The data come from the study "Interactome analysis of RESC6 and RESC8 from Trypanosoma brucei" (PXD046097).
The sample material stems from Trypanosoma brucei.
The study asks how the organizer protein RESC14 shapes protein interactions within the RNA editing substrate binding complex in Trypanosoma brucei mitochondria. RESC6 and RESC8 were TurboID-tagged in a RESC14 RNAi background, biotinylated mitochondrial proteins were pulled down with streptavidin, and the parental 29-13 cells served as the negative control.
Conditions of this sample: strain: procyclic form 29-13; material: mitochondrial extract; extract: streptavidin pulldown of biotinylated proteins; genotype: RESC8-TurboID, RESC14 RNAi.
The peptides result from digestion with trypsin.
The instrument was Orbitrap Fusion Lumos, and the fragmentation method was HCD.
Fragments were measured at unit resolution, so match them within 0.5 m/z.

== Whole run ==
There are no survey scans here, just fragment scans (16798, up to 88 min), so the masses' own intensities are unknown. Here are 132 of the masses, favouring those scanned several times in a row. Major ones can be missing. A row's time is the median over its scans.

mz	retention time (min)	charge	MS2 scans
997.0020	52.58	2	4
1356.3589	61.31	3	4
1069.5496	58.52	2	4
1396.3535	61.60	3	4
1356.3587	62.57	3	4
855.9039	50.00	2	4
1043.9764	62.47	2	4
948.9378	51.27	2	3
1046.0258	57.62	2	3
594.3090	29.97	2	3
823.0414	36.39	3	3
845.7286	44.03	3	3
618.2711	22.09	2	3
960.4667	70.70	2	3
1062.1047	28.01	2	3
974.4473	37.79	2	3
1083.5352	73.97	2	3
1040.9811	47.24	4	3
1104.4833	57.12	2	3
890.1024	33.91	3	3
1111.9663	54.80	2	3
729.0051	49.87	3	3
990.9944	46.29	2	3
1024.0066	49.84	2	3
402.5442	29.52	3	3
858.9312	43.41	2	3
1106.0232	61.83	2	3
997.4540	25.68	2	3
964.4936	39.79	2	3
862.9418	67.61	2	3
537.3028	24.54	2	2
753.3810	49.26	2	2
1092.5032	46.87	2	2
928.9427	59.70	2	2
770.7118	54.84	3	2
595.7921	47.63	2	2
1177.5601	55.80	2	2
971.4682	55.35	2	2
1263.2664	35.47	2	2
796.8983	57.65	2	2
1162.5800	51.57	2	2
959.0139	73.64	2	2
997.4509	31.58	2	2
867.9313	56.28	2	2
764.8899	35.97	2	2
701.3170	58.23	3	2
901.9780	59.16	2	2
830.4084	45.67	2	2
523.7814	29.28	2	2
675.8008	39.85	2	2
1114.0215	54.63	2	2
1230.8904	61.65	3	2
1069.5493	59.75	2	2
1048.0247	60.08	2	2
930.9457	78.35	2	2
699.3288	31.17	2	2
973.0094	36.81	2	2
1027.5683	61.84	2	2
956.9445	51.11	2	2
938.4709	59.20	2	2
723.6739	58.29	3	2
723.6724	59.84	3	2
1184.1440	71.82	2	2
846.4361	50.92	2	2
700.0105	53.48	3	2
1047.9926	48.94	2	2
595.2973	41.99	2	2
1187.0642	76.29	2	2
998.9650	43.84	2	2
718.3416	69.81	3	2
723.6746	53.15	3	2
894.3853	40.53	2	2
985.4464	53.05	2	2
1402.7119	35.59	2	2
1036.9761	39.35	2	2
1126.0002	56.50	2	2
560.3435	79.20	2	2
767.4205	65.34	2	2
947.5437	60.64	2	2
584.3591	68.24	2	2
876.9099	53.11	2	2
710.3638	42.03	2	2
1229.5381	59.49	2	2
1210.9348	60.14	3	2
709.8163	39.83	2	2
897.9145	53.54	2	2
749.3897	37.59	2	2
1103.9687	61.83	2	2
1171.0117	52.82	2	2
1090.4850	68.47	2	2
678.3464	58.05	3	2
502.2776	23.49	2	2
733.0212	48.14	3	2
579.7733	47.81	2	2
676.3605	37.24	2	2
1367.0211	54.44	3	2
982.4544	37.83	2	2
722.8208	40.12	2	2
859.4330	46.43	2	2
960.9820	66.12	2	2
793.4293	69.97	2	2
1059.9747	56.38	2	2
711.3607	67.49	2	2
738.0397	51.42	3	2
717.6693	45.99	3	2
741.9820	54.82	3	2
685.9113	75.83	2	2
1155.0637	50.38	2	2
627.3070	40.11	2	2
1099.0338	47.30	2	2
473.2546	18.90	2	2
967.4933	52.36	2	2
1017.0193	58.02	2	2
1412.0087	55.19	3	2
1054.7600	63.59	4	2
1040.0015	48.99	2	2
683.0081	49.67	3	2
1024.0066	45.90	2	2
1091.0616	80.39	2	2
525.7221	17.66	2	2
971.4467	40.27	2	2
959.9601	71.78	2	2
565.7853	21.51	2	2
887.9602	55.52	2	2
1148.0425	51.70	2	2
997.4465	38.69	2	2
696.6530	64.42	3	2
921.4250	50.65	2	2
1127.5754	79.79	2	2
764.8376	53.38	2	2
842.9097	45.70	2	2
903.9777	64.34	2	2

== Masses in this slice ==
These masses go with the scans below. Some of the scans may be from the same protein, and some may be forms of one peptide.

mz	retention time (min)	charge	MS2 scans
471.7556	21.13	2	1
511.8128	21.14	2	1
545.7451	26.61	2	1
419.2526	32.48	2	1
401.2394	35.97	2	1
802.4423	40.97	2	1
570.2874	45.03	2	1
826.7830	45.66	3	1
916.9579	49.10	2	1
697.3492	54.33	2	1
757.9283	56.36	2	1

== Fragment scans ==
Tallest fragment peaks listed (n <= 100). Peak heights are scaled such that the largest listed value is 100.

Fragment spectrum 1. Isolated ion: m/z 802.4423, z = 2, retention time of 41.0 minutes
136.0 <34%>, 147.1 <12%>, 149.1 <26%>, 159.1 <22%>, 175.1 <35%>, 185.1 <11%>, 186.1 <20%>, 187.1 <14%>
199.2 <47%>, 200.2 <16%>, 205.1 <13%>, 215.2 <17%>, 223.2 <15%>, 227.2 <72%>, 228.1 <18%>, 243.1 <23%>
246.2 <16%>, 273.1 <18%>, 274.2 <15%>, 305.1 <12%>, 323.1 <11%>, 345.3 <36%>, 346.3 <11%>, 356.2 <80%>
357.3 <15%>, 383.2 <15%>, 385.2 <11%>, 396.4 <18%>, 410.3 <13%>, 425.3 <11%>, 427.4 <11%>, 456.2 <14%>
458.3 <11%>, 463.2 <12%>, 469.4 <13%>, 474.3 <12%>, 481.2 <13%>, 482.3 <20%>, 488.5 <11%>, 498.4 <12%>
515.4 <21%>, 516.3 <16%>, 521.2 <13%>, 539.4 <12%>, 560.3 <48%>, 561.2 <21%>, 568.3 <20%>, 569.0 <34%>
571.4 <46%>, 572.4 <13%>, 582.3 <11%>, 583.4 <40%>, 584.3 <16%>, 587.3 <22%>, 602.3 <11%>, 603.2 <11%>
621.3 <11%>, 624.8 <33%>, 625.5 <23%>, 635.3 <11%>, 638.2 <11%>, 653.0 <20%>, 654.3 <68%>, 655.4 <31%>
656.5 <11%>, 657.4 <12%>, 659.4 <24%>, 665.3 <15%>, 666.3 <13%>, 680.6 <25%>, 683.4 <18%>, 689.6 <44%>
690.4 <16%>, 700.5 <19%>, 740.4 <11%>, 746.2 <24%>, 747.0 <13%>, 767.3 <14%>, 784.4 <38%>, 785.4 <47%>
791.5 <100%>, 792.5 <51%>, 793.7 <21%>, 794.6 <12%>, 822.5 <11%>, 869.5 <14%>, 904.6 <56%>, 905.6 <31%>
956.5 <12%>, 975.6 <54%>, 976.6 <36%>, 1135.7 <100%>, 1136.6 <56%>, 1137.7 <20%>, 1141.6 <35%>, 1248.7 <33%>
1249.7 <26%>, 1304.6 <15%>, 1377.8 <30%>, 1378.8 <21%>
Potential peptides:
- LLEIC(cam)ALHATHAVR - high
Fragment ions: y1+ at 175.1; a2+ at 199.2; b2+ at 227.2; y2+ at 274.2; y3+ at 345.3; b3+ at 356.2; b3+ isotope at 357.3; y7++ at 396.4; b4+ at 469.4; y4+ at 482.3; y9++ at 488.5; y10++ at 568.3; y5+ at 583.4; y5+ isotope at 584.3; y11++ at 624.8; y6+ at 654.3; y6+ isotope at 655.4; y12++ at 689.6; b6+ at 700.5; y7+ at 791.5; y7+ isotope at 792.5; y8+ at 904.6; y8+ isotope at 905.6; y9+ at 975.6; y9+ isotope at 976.6; y10+ at 1135.7; y10+ isotope at 1136.6; y11+ at 1248.7; y11+ isotope at 1249.7; y12+ at 1377.8; y12+ isotope at 1378.8

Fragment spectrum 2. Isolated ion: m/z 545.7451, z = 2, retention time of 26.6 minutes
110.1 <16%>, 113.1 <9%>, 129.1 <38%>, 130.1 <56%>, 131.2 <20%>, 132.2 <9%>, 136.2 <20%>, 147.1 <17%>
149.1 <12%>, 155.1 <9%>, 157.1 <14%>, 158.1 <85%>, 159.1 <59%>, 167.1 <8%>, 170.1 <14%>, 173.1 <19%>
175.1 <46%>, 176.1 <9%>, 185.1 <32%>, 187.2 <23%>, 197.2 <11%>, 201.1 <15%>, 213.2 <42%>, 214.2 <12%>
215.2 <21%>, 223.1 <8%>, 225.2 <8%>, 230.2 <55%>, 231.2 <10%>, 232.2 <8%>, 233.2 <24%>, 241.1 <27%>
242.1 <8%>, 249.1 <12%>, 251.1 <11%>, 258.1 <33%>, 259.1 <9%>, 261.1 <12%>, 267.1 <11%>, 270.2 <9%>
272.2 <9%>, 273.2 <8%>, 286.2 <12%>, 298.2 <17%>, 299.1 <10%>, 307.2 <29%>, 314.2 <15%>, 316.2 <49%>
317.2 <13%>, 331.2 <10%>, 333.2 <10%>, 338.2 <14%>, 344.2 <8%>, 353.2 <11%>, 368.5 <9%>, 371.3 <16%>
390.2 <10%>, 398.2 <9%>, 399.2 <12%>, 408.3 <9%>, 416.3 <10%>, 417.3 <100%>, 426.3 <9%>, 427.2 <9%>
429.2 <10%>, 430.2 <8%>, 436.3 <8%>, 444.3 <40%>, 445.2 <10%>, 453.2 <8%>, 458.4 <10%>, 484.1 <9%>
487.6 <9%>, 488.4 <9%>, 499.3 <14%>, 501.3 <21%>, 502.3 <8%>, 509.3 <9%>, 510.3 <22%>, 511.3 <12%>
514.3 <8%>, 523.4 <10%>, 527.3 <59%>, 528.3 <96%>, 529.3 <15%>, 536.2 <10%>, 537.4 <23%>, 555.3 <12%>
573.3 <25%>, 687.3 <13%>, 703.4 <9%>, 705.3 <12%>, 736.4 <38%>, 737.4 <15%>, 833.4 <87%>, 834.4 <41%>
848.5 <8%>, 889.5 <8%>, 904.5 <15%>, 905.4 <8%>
Potential peptides:
- WAPYEHC(cam)K - high
Fragment ions: immonium H at 110.1; y1-H2O+ at 129.1; immonium Y at 136.2; y1+ at 147.1; a2+ at 230.2; b2+ at 258.1; y2+ at 307.2; y6++ at 417.3; y3-H2O+ at 426.3; y3-NH3+ at 427.2; y3+ at 444.3; y3+ isotope at 445.2; y4-H2O+ at 555.3; y4+ at 573.3; y5+ at 736.4; y5+ isotope at 737.4; y6+ at 833.4; y6+ isotope at 834.4; y7+ at 904.5; y7+ isotope at 905.4

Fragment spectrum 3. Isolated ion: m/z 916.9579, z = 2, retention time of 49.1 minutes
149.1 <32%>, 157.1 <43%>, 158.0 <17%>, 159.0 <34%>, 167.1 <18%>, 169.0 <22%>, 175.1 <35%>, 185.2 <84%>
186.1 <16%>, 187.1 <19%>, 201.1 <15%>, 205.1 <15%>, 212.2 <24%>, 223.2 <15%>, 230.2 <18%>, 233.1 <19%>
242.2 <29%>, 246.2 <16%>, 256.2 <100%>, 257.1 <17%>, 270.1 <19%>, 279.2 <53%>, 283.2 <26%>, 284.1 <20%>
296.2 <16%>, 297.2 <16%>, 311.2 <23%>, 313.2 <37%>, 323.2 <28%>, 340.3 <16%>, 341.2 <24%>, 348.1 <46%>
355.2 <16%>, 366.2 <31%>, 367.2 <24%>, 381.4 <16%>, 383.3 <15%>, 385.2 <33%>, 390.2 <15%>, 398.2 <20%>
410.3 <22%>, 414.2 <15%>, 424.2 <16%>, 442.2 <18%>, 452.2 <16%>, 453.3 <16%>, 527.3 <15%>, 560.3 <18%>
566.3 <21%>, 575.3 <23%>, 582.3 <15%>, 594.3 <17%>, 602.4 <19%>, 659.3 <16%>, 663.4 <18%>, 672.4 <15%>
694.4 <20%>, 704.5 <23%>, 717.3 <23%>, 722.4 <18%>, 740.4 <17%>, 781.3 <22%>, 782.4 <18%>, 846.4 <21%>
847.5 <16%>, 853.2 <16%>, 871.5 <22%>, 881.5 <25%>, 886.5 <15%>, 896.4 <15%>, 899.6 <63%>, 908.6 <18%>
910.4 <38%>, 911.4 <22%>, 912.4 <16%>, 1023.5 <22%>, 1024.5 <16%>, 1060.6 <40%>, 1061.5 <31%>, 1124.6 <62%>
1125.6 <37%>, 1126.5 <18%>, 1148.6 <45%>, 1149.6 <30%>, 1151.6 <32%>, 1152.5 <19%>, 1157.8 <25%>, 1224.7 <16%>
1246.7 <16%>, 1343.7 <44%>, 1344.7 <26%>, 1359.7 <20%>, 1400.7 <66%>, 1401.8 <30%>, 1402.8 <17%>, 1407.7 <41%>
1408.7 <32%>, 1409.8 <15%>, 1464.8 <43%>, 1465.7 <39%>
Potential peptides:
- ALALGPSVTIEDEM(ox)QSR - high
Fragment ions: a2+ or y1-H2O+ at 157.1; b2-H2O+ at 167.1; y1+ at 175.1; b2+ at 185.2; b3+ at 256.2; a4+ at 341.2; y3+ at 390.2; a5+ at 398.2; y12++ at 704.5; y6+ at 781.3; y16++ at 881.5; y7+ at 910.4; y7+ isotope at 911.4; y8+ at 1023.5; y8+ isotope at 1024.5; y9+ at 1124.6; y9+ isotope at 1125.6; y12+ at 1407.7; y12+ isotope at 1408.7; y13+ at 1464.8; y13+ isotope at 1465.7

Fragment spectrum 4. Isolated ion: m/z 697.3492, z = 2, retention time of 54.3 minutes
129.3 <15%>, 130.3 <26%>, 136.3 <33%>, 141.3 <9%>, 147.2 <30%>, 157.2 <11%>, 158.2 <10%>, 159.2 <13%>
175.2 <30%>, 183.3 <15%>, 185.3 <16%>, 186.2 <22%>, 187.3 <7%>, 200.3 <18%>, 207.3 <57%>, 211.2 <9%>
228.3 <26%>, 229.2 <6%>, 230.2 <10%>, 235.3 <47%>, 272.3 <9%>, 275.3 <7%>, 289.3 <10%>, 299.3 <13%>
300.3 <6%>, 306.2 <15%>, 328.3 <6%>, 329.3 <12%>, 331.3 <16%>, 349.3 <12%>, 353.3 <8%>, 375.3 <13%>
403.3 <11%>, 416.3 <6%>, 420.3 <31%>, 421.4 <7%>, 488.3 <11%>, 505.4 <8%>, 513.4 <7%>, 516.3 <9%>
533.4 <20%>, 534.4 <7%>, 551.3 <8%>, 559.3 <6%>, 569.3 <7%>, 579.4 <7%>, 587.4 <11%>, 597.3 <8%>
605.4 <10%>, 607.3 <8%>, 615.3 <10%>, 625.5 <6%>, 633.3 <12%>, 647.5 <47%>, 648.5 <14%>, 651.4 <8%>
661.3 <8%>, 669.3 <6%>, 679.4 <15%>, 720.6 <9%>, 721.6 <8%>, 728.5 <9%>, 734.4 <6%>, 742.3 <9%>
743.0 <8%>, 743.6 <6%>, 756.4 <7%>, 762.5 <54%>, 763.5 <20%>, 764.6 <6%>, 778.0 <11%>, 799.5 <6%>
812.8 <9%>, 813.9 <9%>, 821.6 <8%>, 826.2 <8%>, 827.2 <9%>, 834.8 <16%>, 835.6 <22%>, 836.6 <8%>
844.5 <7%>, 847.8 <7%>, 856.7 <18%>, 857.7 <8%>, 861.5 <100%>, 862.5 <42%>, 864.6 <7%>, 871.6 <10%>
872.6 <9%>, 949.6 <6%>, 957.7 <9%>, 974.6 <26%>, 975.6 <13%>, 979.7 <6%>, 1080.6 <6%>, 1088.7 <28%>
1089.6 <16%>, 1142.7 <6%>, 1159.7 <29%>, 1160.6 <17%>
Potential peptides:
- AYANIVDNIMNR - high
Fragment ions: immonium Y at 136.3; y1-H2O+ at 157.2; y1+ at 175.2; a2+ at 207.3; b2+ at 235.3; y2-NH3+ at 272.3; y2+ at 289.3; b3+ at 306.2; b4-NH3+ or y3-NH3+ at 403.3; y3+ or b4+ at 420.3; a5+ at 505.4; b5-NH3+ or y4-NH3+ at 516.3; y4+ or b5+ at 533.4; b6-NH3+ at 615.3; y5+ at 647.5; y5+ isotope at 648.5; y6+ at 762.5; y6+ isotope at 763.5; y7+ at 861.5; y7+ isotope at 862.5; b9+ or y8+ at 974.6; y9+ at 1088.7; y9+ isotope at 1089.6; y10-NH3+ at 1142.7; y10+ at 1159.7; y10+ isotope at 1160.6

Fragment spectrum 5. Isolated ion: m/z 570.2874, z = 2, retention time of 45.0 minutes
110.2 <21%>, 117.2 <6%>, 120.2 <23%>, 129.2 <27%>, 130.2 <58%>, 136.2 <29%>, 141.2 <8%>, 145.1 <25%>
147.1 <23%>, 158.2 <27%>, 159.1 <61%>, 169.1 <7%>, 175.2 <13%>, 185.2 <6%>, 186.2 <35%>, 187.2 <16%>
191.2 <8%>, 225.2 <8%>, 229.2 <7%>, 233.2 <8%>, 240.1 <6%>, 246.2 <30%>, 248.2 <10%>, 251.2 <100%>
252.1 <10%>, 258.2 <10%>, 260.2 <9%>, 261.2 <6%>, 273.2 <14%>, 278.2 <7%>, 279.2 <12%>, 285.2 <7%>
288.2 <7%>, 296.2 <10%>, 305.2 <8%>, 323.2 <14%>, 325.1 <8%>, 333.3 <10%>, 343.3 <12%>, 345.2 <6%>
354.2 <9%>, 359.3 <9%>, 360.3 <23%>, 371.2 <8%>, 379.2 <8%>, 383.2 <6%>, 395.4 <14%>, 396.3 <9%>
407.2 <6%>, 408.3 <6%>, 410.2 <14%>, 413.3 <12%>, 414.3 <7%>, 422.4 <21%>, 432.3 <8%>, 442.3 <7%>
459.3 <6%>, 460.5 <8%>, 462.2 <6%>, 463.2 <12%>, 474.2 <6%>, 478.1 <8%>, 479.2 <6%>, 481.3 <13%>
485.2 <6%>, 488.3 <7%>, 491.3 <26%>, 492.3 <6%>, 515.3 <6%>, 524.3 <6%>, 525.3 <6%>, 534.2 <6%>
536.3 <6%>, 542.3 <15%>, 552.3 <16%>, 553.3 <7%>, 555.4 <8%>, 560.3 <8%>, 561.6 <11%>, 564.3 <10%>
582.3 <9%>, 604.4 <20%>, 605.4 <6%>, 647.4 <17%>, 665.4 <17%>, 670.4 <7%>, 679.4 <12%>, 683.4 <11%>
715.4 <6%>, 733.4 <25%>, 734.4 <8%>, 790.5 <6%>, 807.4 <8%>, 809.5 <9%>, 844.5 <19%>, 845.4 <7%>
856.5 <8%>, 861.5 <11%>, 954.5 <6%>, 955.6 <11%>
Potential peptides:
- NAFQHFFTK - high
Fragment ions: immonium H at 110.2; immonium F at 120.2; y1-H2O+ at 129.2; y1-NH3+ at 130.2; y1+ at 147.1; a2+ at 158.2; b2-NH3+ at 169.1; b2+ at 186.2; y2+ at 248.2; a3+ at 305.2; b3+ at 333.3; y3+ at 395.4; y4-H2O+ at 524.3; y4+ at 542.3; prec-H2O++ at 561.6; y5+ at 679.4; y6-NH3+ at 790.5; y6+ at 807.4; y7+ at 954.5

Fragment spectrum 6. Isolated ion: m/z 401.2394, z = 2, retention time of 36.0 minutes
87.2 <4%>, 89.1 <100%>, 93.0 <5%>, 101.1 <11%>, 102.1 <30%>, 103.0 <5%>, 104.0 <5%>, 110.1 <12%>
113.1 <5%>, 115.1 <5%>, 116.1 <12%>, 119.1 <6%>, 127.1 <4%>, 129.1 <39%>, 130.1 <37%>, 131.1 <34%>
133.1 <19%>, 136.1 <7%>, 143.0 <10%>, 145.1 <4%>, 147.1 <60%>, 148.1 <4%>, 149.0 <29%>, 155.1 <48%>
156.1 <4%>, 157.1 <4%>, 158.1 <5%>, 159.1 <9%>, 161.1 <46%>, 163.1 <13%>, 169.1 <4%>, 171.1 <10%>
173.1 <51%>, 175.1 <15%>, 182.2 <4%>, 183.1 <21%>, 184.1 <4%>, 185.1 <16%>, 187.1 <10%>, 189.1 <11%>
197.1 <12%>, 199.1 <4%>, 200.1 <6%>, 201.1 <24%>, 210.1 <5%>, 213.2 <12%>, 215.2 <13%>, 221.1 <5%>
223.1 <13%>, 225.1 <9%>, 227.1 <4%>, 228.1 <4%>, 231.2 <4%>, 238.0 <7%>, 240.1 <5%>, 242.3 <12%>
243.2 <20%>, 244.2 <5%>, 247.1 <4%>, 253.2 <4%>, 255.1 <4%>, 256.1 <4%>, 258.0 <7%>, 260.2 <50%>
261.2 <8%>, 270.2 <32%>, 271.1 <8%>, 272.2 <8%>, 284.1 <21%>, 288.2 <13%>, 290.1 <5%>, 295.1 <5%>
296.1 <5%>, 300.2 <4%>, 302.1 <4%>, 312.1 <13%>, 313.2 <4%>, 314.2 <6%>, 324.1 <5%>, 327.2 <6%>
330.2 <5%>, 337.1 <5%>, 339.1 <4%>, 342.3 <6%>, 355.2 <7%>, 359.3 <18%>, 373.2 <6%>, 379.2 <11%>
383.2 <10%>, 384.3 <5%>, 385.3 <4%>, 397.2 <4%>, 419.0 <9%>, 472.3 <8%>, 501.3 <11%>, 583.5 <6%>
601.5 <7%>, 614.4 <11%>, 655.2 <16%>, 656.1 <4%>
Potential peptides:
- EAELVLK - high
Fragment ions: a1+ at 102.1; y1-H2O+ at 129.1; y1+ at 147.1; a2+ at 173.1; b2-H2O+ at 183.1; b2+ at 201.1; y2-H2O+ at 242.3; y2-NH3+ at 243.2; y2+ at 260.2; b3-H2O+ at 312.1; b3+ at 330.2; y3-NH3+ at 342.3; y3+ at 359.3; y4+ at 472.3; y5+ at 601.5

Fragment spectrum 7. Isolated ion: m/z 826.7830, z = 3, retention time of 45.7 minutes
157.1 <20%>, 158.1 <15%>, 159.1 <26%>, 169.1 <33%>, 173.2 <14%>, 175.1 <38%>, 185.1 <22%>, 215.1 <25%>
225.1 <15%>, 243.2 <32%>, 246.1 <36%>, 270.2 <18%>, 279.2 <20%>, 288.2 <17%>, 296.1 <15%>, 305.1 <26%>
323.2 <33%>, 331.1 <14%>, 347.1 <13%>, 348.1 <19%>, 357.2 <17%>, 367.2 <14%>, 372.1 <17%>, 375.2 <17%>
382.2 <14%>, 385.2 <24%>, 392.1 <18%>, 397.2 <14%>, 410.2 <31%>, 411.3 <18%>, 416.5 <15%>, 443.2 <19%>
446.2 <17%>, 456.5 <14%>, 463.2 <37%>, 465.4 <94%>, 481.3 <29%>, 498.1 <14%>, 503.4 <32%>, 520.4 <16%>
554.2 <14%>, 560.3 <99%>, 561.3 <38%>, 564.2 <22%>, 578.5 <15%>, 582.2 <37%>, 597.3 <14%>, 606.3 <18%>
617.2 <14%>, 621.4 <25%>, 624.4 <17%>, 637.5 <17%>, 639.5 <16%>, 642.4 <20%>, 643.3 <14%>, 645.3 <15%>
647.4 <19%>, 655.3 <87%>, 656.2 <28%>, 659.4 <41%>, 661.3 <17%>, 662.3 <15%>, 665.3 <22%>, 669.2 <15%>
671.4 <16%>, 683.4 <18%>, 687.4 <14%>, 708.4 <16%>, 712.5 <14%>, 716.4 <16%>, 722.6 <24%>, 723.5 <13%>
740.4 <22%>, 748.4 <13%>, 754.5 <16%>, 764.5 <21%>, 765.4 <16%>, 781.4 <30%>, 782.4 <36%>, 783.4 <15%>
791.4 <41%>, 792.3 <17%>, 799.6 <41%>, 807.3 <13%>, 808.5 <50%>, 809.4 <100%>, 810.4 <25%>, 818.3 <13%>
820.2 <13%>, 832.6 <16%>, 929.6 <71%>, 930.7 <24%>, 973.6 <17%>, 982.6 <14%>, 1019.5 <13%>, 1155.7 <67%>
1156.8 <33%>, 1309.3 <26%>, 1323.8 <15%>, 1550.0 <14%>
Potential peptides:
- LEEAMLNKPTPVPEPPNPHLVR - high
Fragment ions: y1-H2O+ at 157.1; y1+ at 175.1; a2+ at 215.1; b2+ at 243.2; b3+ at 372.1; b4+ at 443.2; b8++ or y8++ at 465.4; y15+++ at 560.3; y10++ at 578.5; y5+ at 621.4; a6+ at 659.4; b6+ at 687.4; y7+ at 832.6; y8+ at 929.6; y8+ isotope at 930.7; y10+ at 1155.7; y10+ isotope at 1156.8; b12+ at 1323.8; y14+ or b14+ at 1550.0

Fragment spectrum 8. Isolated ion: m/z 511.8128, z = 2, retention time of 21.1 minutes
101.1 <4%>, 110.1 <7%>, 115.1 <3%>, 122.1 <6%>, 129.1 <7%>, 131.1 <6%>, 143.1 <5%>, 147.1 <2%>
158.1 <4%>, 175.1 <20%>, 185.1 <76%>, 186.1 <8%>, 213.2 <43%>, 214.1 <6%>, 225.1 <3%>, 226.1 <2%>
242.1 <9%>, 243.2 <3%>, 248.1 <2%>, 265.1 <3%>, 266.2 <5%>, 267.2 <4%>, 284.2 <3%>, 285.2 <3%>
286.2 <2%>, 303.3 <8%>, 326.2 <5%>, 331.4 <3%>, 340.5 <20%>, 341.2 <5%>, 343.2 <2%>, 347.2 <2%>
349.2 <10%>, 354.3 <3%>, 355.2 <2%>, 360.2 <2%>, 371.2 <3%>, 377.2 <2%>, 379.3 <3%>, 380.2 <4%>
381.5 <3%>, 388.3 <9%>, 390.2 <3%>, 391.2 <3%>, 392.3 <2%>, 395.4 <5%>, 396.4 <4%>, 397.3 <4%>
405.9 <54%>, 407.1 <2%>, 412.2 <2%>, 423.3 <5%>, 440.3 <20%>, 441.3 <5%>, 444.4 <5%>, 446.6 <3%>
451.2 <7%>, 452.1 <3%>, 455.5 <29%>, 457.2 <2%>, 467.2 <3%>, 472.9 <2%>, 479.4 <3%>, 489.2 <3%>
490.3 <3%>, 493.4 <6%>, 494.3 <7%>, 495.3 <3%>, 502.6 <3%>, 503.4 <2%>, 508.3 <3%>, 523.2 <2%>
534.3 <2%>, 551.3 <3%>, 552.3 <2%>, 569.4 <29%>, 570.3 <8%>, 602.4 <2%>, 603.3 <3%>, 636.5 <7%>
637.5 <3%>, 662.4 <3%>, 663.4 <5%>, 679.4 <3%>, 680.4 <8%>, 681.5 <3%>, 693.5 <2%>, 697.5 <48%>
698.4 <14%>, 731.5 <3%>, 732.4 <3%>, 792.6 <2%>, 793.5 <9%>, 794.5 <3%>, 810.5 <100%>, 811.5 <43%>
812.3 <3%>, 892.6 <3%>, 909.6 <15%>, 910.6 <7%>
Potential peptides:
- IVLQEHKR - high
Fragment ions: immonium H at 110.1; y1-NH3+ at 158.1; y1+ at 175.1; a2+ at 185.1; b2+ at 213.2; y2+ at 303.3; y5-H2O++ at 340.5; y5++ at 349.2; y6++ at 405.9; y3-NH3+ at 423.3; y3+ at 440.3; y3+ isotope at 441.3; y7++ at 455.5; y4+ at 569.4; y4+ isotope at 570.3; y5-H2O+ at 679.4; y5-NH3+ at 680.4; y5-NH3+ isotope at 681.5; y5+ at 697.5; y5+ isotope at 698.4; y6-NH3+ at 793.5; y6-NH3+ isotope at 794.5; y6+ at 810.5; y6+ isotope at 811.5; y7-NH3+ at 892.6; y7+ at 909.6; y7+ isotope at 910.6

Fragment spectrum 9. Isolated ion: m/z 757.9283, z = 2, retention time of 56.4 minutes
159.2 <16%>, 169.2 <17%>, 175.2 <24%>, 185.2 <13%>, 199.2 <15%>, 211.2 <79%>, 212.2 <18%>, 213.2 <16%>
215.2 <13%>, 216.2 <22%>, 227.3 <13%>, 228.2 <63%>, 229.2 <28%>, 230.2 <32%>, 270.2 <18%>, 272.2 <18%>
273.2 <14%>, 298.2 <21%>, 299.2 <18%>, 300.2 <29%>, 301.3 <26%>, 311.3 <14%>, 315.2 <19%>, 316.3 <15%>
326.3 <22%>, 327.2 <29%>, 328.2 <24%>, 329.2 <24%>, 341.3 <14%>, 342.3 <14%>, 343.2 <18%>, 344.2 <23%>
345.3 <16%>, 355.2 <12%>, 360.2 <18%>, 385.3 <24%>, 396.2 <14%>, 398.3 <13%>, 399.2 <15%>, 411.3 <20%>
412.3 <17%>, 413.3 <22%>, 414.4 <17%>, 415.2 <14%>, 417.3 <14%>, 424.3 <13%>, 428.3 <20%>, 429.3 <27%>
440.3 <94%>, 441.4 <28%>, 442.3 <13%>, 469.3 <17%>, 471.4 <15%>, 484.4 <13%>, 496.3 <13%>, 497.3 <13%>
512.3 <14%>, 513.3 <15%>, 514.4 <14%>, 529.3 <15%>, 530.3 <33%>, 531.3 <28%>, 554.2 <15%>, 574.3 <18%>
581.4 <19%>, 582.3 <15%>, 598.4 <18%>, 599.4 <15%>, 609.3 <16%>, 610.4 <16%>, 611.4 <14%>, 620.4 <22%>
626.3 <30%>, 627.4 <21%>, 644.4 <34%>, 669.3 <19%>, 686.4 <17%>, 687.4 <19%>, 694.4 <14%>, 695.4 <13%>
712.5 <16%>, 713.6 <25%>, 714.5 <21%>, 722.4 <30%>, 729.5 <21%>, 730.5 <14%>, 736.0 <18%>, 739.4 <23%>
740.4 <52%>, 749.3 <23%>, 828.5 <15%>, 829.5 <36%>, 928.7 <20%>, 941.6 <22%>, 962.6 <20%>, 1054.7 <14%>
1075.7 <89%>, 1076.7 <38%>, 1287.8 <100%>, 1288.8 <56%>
Potential peptides:
- ARPDFVAALLTQGR - high
Fragment ions: y1+ at 175.2; b2-NH3+ at 211.2; y2-NH3+ at 215.2; b2+ at 228.2; y3-NH3+ at 343.2; y3+ at 360.2; b4+ at 440.3; b4+ isotope at 441.4; y5+ at 574.3; y12++ at 644.4; b6-NH3+ at 669.3; b6+ at 686.4; y6+ at 687.4; y13++ at 722.4; b7-H2O+ at 739.4; b7-NH3+ at 740.4; b8+ at 828.5; y8+ at 829.5; y9+ at 928.7; b9+ at 941.6; b10+ at 1054.7; y10+ at 1075.7; y10+ isotope at 1076.7; y12+ at 1287.8; y12+ isotope at 1288.8

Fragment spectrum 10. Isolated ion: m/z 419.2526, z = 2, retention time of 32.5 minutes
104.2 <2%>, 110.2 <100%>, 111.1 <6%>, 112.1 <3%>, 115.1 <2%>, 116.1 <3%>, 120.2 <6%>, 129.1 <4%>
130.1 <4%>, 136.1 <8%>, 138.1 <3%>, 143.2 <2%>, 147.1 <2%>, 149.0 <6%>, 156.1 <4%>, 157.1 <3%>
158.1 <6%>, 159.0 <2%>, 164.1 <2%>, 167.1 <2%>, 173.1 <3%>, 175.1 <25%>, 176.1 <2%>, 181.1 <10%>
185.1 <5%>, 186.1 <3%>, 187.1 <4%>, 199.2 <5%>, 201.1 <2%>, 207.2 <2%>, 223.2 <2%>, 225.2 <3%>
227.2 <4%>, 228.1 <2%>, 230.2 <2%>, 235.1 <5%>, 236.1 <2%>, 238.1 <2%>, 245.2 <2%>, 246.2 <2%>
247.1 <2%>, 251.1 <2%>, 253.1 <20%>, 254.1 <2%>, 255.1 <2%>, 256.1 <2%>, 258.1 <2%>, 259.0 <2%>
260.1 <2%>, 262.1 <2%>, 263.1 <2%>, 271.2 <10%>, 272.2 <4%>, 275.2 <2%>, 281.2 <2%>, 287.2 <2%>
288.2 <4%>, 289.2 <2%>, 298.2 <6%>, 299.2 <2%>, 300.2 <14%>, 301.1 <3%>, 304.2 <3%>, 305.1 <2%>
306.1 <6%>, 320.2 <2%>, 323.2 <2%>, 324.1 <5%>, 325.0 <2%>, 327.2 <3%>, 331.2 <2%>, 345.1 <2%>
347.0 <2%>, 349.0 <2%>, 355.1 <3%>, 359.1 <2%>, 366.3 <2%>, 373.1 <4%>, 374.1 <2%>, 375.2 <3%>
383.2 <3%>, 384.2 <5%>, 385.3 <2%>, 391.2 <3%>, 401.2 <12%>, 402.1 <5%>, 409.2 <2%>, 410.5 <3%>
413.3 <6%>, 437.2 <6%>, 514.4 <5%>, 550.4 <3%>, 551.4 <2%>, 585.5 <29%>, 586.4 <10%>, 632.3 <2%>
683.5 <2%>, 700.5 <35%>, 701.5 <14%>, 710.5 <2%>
Potential peptides:
- HDALLIR - high
Fragment ions: y1-NH3+ at 158.1; y1+ at 175.1; a2+ at 225.2; b2-H2O+ at 235.1; b2+ at 253.1; y2-NH3+ at 271.2; y2+ at 288.2; b3-H2O+ at 306.1; b3+ at 324.1; y3+ at 401.2; b4+ at 437.2; y4+ at 514.4; b5+ at 550.4; y5+ at 585.5; y5+ isotope at 586.4; y6+ at 700.5; y6+ isotope at 701.5

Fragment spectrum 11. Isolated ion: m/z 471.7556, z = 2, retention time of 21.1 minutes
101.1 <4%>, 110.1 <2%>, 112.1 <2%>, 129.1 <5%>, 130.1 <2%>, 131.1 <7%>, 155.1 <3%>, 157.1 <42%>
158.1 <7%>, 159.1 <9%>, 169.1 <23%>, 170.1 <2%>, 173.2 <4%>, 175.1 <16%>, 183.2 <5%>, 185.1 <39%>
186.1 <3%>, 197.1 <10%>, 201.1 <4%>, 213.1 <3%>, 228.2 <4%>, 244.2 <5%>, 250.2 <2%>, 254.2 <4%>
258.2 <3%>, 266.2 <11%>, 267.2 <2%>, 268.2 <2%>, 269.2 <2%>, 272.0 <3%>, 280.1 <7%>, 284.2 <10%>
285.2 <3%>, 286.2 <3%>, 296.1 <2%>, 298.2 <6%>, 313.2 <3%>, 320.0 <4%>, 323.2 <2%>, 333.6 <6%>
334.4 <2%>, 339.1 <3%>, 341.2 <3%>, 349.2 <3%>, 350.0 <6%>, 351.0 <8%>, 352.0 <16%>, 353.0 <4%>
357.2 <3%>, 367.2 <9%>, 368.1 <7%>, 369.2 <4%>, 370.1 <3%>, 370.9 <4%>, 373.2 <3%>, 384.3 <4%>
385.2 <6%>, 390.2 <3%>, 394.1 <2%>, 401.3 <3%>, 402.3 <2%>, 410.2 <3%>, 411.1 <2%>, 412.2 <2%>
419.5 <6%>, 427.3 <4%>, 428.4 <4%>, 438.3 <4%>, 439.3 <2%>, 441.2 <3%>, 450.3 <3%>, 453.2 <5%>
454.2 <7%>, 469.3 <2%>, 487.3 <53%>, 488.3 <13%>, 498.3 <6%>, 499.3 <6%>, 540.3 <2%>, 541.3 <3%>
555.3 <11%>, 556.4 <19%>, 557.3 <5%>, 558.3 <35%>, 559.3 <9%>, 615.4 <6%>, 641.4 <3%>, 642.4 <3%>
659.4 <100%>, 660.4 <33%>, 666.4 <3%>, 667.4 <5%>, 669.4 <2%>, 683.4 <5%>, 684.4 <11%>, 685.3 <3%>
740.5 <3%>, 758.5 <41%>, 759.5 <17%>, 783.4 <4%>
Potential peptides:
- SPVTAPSQR - high
Fragment ions: a2+ at 157.1; y1+ at 175.1; b2+ at 185.1; b3-H2O+ at 266.2; b3+ at 284.2; y2-NH3+ at 286.2; b4-H2O+ at 367.2; y3-NH3+ at 373.2; b4+ at 385.2; y3+ at 390.2; b5-H2O+ at 438.3; y4-H2O+ at 469.3; y4+ at 487.3; y4+ isotope at 488.3; y5-H2O+ at 540.3; y5-NH3+ at 541.3; y5+ at 558.3; y5+ isotope at 559.3; y6-H2O+ at 641.4; y6+ at 659.4; y6+ isotope at 660.4; y7+ at 758.5; y7+ isotope at 759.5

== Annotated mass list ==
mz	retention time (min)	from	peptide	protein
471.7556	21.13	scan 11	SPVTAPSQR	Tb08.26N11.110
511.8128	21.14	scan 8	IVLQEHKR	Uncharacterized protein (Q385L8)
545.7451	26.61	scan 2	WAPYEHC(cam)K	Uncharacterized protein (Q385L8)
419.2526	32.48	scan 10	HDALLIR	Tb08.26N11.110
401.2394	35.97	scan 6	EAELVLK	Long-chain-fatty acid-CoA ligase protein, putative (Q385W8)
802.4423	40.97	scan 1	LLEIC(cam)ALHATHAVR	Tb08.26N11.110
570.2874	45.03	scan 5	NAFQHFFTK	Uncharacterized protein (Q385L8)
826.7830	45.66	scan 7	LEEAMLNKPTPVPEPPNPHLVR	Uncharacterized protein (Q385L8)
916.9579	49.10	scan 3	ALALGPSVTIEDEM(ox)QSR	Uncharacterized protein (Q385L8)
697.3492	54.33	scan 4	AYANIVDNIMNR	Long-chain-fatty acid-CoA ligase protein, putative (Q385W8)
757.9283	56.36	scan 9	ARPDFVAALLTQGR	Tb08.26N11.110

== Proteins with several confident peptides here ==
- Scans 1, 9, 10 and 11: 4 peptides of Uncharacterized protein (Tb08.26N11.110, Q582A8). These scans cover residues 9-22, 83-91 and 258-278 of its 587 residues.
- Scans 2, 3, 5, 7 and 8: 5 peptides of Uncharacterized protein (Tb11.02.3180, Q385L8). These scans cover residues 309-339, 343-350, 365-381 and 399-406 of its 812 residues.
- Scans 4 and 6: 2 peptides of Long-chain-fatty acid-CoA ligase protein, putative (Tb11.02.2070, Q385W8). These scans cover residues 154-160 and 329-340 of its 665 residues.